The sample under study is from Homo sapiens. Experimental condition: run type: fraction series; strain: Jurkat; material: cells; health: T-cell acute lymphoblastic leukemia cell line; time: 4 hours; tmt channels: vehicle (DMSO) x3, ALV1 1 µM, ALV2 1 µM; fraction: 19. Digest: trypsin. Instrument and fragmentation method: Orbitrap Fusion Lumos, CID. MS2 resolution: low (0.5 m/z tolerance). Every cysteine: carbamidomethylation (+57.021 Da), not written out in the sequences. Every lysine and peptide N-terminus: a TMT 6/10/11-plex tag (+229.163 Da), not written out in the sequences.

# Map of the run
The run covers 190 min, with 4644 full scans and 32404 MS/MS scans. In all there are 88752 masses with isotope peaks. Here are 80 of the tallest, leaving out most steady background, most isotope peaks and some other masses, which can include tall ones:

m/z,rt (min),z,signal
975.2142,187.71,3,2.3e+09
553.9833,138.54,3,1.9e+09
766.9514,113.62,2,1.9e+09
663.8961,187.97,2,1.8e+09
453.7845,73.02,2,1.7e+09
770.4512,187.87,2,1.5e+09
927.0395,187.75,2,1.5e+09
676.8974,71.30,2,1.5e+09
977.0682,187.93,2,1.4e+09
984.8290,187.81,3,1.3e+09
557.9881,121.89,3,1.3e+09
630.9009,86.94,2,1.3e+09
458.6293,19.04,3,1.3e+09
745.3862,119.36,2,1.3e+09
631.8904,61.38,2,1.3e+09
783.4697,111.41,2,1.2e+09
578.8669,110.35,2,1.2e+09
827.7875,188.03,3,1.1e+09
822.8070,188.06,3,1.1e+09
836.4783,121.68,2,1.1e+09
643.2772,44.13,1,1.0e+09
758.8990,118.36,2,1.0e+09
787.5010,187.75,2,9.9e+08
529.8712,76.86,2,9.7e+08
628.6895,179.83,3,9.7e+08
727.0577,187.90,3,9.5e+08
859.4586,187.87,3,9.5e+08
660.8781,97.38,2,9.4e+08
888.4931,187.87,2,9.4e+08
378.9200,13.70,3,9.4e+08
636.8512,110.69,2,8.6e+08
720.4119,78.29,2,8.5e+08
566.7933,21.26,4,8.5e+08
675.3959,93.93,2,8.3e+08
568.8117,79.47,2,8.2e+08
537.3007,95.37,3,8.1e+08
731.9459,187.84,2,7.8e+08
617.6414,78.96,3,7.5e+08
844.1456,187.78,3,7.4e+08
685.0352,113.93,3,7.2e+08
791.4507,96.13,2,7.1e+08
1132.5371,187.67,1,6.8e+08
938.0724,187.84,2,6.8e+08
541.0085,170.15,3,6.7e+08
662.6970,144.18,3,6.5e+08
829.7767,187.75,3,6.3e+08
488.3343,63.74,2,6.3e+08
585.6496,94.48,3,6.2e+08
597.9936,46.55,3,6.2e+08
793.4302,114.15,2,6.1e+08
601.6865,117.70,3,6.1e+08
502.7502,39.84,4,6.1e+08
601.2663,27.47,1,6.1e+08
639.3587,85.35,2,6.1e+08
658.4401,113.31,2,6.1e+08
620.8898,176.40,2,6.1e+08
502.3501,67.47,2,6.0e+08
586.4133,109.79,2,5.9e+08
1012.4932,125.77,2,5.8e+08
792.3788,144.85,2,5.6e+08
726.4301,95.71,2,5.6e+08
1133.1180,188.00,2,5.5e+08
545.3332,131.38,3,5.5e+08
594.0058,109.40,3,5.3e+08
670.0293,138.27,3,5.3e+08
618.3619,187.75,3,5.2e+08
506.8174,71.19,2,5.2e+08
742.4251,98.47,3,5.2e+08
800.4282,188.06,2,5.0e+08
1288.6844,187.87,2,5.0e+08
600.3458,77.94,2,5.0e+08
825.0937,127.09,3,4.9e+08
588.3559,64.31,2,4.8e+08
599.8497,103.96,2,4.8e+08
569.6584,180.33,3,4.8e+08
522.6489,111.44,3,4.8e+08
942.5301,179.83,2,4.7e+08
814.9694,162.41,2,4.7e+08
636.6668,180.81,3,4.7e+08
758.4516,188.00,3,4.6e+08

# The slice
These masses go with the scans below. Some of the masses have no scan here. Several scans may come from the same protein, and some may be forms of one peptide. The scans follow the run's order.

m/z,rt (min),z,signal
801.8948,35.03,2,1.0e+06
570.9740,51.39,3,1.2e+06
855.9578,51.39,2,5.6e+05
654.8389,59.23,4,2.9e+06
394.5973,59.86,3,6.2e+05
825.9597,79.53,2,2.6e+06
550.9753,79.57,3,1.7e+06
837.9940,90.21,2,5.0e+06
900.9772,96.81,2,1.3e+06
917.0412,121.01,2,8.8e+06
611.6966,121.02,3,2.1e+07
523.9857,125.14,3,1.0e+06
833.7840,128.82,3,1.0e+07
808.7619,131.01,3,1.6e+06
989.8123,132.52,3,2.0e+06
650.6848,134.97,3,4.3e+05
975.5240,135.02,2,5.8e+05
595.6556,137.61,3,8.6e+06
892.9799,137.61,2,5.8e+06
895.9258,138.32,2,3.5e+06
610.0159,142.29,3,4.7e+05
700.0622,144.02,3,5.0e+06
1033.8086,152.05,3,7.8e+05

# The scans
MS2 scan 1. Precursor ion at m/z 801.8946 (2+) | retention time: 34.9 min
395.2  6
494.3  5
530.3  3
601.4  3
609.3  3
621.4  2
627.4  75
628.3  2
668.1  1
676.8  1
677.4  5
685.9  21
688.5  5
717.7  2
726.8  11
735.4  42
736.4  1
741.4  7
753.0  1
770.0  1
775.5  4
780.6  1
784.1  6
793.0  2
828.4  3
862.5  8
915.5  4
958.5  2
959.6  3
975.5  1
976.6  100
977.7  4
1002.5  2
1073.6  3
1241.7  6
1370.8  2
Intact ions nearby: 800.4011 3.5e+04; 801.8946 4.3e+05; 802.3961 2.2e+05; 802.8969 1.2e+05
Peptide candidates:
- VNSASSSNPPAEVD | 99%
From: Polymerase delta-interacting protein 3 (POLDIP3, Q9BY77)
Peak annotations:
627.4  y6
741.4  y7
828.4  y8
915.5  y9
1002.5  y10
601.4  b4
688.5  b5
775.5  b6
862.5  b7
976.6  b8
1241.7  b11
1370.8  b12
609.3  y6-H2O
958.5  b8-H2O
959.6  b8-NH3
628.3  y6 isotope
977.7  b8 isotope

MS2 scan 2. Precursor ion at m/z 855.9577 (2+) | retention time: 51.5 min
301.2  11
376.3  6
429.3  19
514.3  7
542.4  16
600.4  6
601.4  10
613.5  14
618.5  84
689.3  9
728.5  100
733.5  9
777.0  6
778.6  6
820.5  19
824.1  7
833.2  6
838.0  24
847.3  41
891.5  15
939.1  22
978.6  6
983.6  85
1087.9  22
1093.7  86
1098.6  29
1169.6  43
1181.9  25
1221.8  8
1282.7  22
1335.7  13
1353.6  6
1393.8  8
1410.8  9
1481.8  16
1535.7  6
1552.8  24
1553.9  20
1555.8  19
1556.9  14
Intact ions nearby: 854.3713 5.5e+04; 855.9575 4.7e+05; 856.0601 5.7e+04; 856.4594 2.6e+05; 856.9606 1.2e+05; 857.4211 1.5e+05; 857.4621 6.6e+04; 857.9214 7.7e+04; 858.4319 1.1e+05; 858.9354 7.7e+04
Peptide candidates:
- AQLADYSDQNK | 99%
From: Syntaxin-binding protein 4 (STXBP4, Q6ZWJ1)
Peak annotations:
376.3  y1
618.5  y3
733.5  y4
820.5  y5
983.6  y6
1098.6  y7
1169.6  y8
1282.7  y9
1410.8  y10
301.2  b1
429.3  b2
542.4  b3
613.5  b4
728.5  b5
891.5  b6
978.6  b7
1093.7  b8
1221.8  b9
1335.7  b10
600.4  y3-H2O
601.4  y3-NH3
1393.8  y10-NH3
514.3  a3
847.3  precursor-H2O++

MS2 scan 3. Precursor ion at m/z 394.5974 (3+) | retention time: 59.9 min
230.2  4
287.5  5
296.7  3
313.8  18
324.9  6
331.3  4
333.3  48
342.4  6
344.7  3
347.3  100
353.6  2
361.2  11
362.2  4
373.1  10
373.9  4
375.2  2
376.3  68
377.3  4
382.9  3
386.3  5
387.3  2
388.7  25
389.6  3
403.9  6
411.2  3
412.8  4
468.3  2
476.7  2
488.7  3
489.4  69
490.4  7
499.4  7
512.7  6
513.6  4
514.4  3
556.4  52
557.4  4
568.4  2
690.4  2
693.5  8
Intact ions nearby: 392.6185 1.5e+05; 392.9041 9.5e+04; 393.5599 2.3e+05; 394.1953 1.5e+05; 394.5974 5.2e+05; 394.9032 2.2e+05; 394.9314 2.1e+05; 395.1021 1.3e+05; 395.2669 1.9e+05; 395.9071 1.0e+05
Peptide candidates:
- GVLGHLK | 99%
From: Centrosomal protein 20 (CEP20, Q96NB1)
Peak annotations:
376.3  y1
489.4  y2
313.8  y3++
342.4  y4++
386.3  b2
499.4  b3
556.4  b4
693.5  b5
347.3  b5++
403.9  b6++
388.7  precursor-H2O+++
377.3  y1 isotope
490.4  y2 isotope
557.4  b4 isotope

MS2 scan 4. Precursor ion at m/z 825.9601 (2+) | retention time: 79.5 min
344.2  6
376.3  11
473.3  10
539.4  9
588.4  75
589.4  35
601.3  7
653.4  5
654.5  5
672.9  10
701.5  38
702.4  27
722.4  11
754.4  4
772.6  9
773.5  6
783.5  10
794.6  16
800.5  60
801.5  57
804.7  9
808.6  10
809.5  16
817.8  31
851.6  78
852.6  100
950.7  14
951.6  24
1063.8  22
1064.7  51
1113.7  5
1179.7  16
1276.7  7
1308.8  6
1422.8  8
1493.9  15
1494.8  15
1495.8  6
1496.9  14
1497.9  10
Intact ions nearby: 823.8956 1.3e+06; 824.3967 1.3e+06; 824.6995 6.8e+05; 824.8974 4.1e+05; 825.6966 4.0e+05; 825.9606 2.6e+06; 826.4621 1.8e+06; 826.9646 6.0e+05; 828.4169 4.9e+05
Peptide candidates:
- NEDIVPTNYK | 99%
From: Peroxisomal membrane protein PMP34 (SLC25A17, O43808)
Peak annotations:
376.3  y1
539.4  y2
653.4  y3
754.4  y4
851.6  y5
950.7  y6
1063.8  y7
344.2  b1
473.3  b2
588.4  b3
701.5  b4
800.5  b5
783.5  b5-NH3
589.4  b3 isotope

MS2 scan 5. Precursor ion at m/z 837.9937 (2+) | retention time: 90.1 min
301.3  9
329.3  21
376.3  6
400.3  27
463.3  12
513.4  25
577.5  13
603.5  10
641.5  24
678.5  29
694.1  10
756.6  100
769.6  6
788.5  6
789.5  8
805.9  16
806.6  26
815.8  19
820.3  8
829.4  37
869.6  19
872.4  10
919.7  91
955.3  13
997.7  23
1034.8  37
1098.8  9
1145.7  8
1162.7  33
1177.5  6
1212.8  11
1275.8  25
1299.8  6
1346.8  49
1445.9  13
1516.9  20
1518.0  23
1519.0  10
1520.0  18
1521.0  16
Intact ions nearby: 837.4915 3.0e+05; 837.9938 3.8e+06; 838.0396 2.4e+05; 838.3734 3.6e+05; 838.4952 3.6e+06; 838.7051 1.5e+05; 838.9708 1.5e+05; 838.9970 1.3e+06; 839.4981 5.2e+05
Peptide candidates:
- VALQDLQTNSK | 99%
From: TAF6-like RNA polymerase II p300/CBP-associated factor-associated factor 65 kDa subunit 6L (TAF6L, Q9Y6J9)
Peak annotations:
376.3  y1
463.3  y2
577.5  y3
678.5  y4
806.6  y5
919.7  y6
1034.8  y7
1162.7  y8
1275.8  y9
1346.8  y10
329.3  b1
400.3  b2
513.4  b3
641.5  b4
756.6  b5
869.6  b6
997.7  b7
1098.8  b8
1212.8  b9
1299.8  b10
788.5  y5-H2O
789.5  y5-NH3
1145.7  y8-NH3
301.3  a1
829.4  precursor-H2O++

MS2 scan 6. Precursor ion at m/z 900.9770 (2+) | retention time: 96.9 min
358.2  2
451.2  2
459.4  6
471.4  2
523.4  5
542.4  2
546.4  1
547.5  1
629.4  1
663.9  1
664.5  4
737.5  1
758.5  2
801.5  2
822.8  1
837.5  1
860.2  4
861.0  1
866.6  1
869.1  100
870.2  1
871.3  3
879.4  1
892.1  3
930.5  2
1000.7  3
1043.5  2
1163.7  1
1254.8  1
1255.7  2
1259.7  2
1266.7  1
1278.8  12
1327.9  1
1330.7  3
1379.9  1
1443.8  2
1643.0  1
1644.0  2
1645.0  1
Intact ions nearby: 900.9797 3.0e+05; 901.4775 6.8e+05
Peptide candidates:
- QLASELEYDM(ox)K | 99%
From: Condensin-2 complex subunit D3 (NCAPD3, P42695)
Peak annotations:
523.4  y2
801.5  y4
1330.7  y9
1443.8  y10
358.2  b1
471.4  b2
542.4  b3
629.4  b4
758.5  b5
1000.7  b7
1163.7  b8
1278.8  b9
892.1  precursor-H2O++

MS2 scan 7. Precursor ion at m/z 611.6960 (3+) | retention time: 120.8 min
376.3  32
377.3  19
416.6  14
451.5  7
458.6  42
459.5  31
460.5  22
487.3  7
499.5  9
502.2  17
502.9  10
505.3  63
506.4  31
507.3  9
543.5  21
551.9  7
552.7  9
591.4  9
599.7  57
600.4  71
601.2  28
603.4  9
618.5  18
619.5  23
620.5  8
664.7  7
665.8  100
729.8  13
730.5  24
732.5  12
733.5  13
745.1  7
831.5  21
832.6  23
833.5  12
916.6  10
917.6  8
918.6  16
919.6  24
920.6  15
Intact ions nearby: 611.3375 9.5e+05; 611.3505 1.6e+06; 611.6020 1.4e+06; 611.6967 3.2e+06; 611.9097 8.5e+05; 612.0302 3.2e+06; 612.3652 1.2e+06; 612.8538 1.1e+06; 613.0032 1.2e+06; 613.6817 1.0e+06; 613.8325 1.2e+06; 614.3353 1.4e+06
Peptide candidates:
- NTSTVVSPSLLEK | 99%
From: Syntaxin-binding protein 4 (STXBP4, Q6ZWJ1)
Peak annotations:
376.3  y1
505.3  y2
618.5  y3
458.6  y6++
502.2  y7++
732.5  b5
831.5  b6
918.6  b7
664.7  b11++
487.3  y2-H2O
499.5  b8-H2O++
600.4  y3-H2O or y9++

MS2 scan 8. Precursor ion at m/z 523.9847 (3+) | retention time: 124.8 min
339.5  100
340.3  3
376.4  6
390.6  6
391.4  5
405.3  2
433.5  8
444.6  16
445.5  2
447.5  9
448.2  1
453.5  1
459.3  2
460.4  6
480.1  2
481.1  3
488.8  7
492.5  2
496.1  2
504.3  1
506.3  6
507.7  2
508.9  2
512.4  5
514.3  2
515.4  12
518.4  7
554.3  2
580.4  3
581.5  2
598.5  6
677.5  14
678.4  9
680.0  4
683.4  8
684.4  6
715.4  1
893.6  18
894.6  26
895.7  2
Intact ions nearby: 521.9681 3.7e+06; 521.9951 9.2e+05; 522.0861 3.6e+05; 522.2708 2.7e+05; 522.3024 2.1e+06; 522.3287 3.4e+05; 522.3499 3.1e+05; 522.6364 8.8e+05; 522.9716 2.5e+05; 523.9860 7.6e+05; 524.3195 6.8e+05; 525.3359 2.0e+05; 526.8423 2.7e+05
Peptide candidates:
- QPVEPLPGFK | 98%
From: Translation factor GUF1, mitochondrial (GUF1, Q8N442)
Peak annotations:
376.4  y1
580.4  y3
677.5  y4
339.5  y4++
444.6  y6++
683.4  b4
893.6  b6
447.5  b6++
506.3  y2-NH3
515.4  b8-H2O++

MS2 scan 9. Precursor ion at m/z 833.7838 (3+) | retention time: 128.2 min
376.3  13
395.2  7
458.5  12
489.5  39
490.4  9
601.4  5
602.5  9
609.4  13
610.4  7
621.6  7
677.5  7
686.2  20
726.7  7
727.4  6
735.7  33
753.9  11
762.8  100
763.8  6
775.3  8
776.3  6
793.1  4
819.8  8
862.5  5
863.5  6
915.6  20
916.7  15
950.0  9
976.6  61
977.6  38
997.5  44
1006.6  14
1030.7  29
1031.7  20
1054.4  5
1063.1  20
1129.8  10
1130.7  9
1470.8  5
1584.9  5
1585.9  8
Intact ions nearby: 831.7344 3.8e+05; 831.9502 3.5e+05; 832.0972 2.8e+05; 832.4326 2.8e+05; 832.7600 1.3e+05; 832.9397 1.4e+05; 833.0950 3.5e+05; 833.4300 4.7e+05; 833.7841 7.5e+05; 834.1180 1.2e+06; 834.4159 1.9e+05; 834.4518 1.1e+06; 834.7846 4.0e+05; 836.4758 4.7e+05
Relative to scan 1, this peptide measures about 896.55 Da heavier. Shared peaks include scan 1's b4, b7 and b8. Moved by the same mass: that scan's b5 to 1584.9 (b14 here).
Peptide candidates:
- VNSASSSNPPAEVDPDTILK | 99%
From: Polymerase delta-interacting protein 3 (POLDIP3, Q9BY77)
Peak annotations:
376.3  y1
489.5  y2
602.5  y3
915.6  y6
458.5  y6++
1030.7  y7
1129.8  y8
762.8  y12++
819.8  y13++
601.4  b4
862.5  b7
976.6  b8
621.6  b11++
686.2  b12++
735.7  b13++
1584.9  b14
793.1  b14++
490.4  y2 isotope
916.7  y6 isotope
977.6  b8 isotope
1031.7  y7 isotope
1130.7  y8 isotope

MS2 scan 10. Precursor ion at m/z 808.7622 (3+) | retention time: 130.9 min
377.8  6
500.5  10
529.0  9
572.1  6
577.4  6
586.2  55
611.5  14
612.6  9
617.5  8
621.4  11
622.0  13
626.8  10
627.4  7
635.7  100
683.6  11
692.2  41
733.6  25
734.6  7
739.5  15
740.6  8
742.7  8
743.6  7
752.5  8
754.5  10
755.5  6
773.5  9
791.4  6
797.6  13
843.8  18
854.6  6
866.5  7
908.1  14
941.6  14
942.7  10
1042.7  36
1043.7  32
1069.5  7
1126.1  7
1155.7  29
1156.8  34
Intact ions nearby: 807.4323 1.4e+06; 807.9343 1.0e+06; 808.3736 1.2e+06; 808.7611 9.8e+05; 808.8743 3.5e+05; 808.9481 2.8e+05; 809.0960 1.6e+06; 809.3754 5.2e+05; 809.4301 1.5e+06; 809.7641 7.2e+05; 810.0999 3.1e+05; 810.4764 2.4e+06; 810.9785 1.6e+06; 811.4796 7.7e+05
Peptide candidates:
- CNLHMNGNVITSDQPILLR | 99%
From: Polymerase delta-interacting protein 3 (POLDIP3, Q9BY77)
Peak annotations:
611.5  y5
739.5  y6
854.6  y7
941.6  y8
1042.7  y9
1155.7  y10
617.5  b3
754.5  b4
377.8  b4++
500.5  b6++
529.0  b7++
586.2  b8++
635.7  b9++
692.2  b10++
742.7  b11++
843.8  b13++
733.6  b11-H2O++
740.6  y6 isotope
755.5  b4 isotope
942.7  y8 isotope

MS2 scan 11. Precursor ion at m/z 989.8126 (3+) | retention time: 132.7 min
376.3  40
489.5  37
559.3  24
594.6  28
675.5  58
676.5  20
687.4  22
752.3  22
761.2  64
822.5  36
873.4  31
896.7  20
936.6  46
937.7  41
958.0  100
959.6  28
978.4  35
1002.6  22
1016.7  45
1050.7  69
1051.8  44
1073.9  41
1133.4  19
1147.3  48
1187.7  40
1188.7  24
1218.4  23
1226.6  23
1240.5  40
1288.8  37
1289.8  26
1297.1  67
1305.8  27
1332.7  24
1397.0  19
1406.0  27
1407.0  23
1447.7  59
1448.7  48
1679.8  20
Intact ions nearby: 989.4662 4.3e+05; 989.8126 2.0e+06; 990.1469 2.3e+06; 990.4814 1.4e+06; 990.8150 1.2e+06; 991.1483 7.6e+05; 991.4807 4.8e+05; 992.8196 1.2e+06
Peptide candidates:
- EAEGAGEESSGVDTMTHNNFWLK | 99%
From: Sorting nexin-4 (SNX4, O95219)
Peak annotations:
376.3  y1
489.5  y2
675.5  y3
822.5  y4
936.6  y5
1050.7  y6
1187.7  y7
594.6  y7++
1288.8  y8
896.7  y13++
559.3  b3
687.4  b5
873.4  b7
1002.6  b8
1332.7  b12
1447.7  b13
1679.8  b15
959.6  b17++
1016.7  b18++
1073.9  b19++
1147.3  b20++
761.2  y18+++ or y10++
676.5  y3 isotope
1051.8  y6 isotope
1188.7  y7 isotope
1289.8  y8 isotope
1448.7  b13 isotope

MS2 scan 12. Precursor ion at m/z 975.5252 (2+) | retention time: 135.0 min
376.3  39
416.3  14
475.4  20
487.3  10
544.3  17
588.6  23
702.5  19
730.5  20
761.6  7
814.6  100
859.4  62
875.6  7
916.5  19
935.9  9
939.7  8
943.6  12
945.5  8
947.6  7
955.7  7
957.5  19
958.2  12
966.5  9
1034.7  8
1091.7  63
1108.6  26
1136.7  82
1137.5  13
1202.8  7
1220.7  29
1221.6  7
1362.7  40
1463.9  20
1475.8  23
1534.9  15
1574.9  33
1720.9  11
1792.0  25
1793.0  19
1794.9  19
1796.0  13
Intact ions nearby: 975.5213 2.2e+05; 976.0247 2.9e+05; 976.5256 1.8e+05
Peptide candidates:
- GEAGWEGGYPEIVK | 99%
From: RNA cytosine C(5)-methyltransferase NSUN2 (NSUN2, Q08J23)
Peak annotations:
376.3  y1
475.4  y2
588.6  y3
814.6  y5
1034.7  y7
1091.7  y8
1220.7  y9
1463.9  y11
1534.9  y12
416.3  b2
487.3  b3
544.3  b4
730.5  b5
859.4  b6
916.5  b7
1136.7  b9
1362.7  b11
1475.8  b12
1574.9  b13
1202.8  y9-H2O
955.7  b8-H2O
702.5  a5
945.5  a8
1108.6  a9
966.5  precursor-H2O++
1137.5  b9 isotope
1221.6  y9 isotope

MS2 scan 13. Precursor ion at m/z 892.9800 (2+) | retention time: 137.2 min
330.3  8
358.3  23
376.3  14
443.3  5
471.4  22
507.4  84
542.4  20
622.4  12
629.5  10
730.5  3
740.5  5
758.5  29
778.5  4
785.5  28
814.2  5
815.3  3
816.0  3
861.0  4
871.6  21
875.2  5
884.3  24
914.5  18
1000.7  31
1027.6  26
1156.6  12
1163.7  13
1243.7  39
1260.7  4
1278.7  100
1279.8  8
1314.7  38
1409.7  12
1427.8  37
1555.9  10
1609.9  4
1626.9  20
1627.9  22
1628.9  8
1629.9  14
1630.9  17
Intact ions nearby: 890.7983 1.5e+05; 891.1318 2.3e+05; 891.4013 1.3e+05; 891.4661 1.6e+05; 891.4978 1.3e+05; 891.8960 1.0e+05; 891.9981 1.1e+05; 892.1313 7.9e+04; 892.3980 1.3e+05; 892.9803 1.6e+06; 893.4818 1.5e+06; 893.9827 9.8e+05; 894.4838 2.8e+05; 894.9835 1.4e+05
Against scan 6, the neutral mass is about 15.99 Da lighter. Recurring here: scan 6's b1, b2, b3, b4, b5, b7, b8 and b9. Moved by the same mass: that scan's y2 to 507.4, y4 to 785.5, y9 to 1314.7, y10 to 1427.8.
Peptide candidates:
- QLASELEYDMK | 99%
From: Condensin-2 complex subunit D3 (NCAPD3, P42695)
Peak annotations:
376.3  y1
507.4  y2
622.4  y3
785.5  y4
914.5  y5
1027.6  y6
1156.6  y7
1243.7  y8
1314.7  y9
1427.8  y10
358.3  b1
471.4  b2
542.4  b3
629.5  b4
758.5  b5
871.6  b6
1000.7  b7
1163.7  b8
1278.7  b9
1409.7  b10
740.5  b5-H2O
1260.7  b9-H2O
330.3  a1
443.3  a2
730.5  a5
884.3  precursor-H2O++
1279.8  b9 isotope

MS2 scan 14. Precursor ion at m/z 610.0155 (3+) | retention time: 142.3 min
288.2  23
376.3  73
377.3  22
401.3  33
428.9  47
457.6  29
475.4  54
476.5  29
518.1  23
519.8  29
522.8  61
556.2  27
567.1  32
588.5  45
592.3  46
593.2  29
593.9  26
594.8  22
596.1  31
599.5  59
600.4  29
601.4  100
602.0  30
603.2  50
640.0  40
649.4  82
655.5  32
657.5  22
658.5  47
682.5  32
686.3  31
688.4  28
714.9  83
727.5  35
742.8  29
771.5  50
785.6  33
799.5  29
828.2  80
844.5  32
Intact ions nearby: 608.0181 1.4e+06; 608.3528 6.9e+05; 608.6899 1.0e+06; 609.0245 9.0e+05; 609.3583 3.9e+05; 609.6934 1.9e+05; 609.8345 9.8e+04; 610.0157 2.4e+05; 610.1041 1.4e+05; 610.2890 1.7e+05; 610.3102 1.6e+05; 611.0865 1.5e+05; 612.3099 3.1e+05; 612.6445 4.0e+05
Peptide candidates:
- ELQGQAGQCILLLR | 90%
From: Calpain-10 (CAPN10, Q9HC96)
Peak annotations:
288.2  y2
401.3  y3
522.8  y9++
785.6  b5
457.6  b7++
601.4  b9++
714.9  b11++
657.5  b4 or b10++

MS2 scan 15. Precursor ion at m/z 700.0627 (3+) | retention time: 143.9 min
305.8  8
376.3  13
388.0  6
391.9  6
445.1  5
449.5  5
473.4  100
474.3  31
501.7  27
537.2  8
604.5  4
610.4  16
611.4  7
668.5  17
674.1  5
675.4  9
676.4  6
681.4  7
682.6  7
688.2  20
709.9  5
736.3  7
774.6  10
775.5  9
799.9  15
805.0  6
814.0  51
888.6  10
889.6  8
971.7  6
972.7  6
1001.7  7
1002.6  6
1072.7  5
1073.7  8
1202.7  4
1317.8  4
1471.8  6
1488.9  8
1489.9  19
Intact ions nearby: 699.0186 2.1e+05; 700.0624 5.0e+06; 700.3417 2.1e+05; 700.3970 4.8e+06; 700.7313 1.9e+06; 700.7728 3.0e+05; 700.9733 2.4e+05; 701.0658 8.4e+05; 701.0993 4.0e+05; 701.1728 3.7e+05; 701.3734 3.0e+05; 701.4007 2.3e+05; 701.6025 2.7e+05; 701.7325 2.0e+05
Peptide candidates:
- FQVAVNLAEDTAHPK | 99%
From: E3 ubiquitin-protein ligase TRIM4 (TRIM4, Q9C037)
Peak annotations:
376.3  y1
473.4  y2
610.4  y3
305.8  y3++
681.4  y4
391.9  y5++
449.5  y6++
604.5  b3
675.4  b4
774.6  b5
888.6  b6
1001.7  b7
501.7  b7++
1072.7  b8
537.2  b8++
1488.9  b12
1471.8  b12-NH3
474.3  y2 isotope
611.4  y3 isotope
1002.6  b7 isotope

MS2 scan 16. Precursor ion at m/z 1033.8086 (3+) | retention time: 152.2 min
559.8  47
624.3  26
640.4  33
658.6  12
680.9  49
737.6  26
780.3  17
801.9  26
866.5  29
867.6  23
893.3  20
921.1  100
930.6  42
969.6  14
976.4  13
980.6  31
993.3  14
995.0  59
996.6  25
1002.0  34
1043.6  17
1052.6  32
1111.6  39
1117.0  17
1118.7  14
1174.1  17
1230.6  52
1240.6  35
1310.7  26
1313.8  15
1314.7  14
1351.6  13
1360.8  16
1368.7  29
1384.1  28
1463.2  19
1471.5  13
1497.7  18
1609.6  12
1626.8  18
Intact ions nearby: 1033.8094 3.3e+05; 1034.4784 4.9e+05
Peptide candidates:
- REDIEMDEIIEEQEDENICFSAR | 99%
From: Condensin-2 complex subunit D3 (NCAPD3, P42695)
Peak annotations:
640.4  y5
996.6  y8
1111.6  y9
1240.6  y10
1368.7  y11
1497.7  y12
1626.8  y13
1118.7  b7
559.8  b7++
624.3  b8++
1360.8  b9
680.9  b9++
737.6  b10++
801.9  b11++
866.5  b12++
930.6  b13++
995.0  b14++
1052.6  b15++
1117.0  b16++
1174.1  b17++
1230.6  b18++
1310.7  b19++
1384.1  b20++
1463.2  b22++
1351.6  y11-NH3
1043.6  b15-H2O++

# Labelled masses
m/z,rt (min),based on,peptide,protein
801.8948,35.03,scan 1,VNSASSSNPPAEVD,POLDIP3
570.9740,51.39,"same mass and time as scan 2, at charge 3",AQLADYSDQNK,STXBP4
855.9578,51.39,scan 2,AQLADYSDQNK,STXBP4
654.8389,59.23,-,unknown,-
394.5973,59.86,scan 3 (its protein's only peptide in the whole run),GVLGHLK,CEP20 (rests on one peptide)
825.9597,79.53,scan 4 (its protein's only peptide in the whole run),NEDIVPTNYK,SLC25A17 (rests on one peptide)
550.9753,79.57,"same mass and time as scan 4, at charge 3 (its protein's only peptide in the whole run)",NEDIVPTNYK,SLC25A17 (rests on one peptide)
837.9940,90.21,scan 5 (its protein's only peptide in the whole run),VALQDLQTNSK,TAF6L (rests on one peptide)
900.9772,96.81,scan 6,QLASELEYDM(ox)K,NCAPD3
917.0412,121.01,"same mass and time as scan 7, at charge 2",NTSTVVSPSLLEK,STXBP4
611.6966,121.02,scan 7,NTSTVVSPSLLEK,STXBP4
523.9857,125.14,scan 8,QPVEPLPGFK,GUF1
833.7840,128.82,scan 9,VNSASSSNPPAEVDPDTILK,POLDIP3
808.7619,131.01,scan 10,CNLHMNGNVITSDQPILLR,POLDIP3
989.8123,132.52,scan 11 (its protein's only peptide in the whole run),EAEGAGEESSGVDTMTHNNFWLK,SNX4 (rests on one peptide)
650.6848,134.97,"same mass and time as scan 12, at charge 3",GEAGWEGGYPEIVK,NSUN2
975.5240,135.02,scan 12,GEAGWEGGYPEIVK,NSUN2
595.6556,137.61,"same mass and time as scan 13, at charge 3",QLASELEYDMK,NCAPD3
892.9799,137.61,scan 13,QLASELEYDMK,NCAPD3
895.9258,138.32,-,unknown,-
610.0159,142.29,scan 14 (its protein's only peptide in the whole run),ELQGQAGQCILLLR,CAPN10 (rests on one peptide)
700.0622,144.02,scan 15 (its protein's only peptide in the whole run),FQVAVNLAEDTAHPK,TRIM4 (rests on one peptide)
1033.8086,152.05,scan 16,REDIEMDEIIEEQEDENICFSAR,NCAPD3

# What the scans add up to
- Scans 1, 9 and 10: 3 peptides of Polymerase delta-interacting protein 3 (POLDIP3, Q9BY77). These scans cover residues 346-364 and 381-400 of its 421 residues.
- Scans 2 and 7: 2 peptides of Syntaxin-binding protein 4 (STXBP4, Q6ZWJ1). These scans cover residues 4-16 and 386-396 of its 553 residues.
- Scans 6, 13 and 16: 2 peptides of Condensin-2 complex subunit D3 (NCAPD3, P42695). These scans cover residues 185-207 and 1247-1257 of its 1498 residues.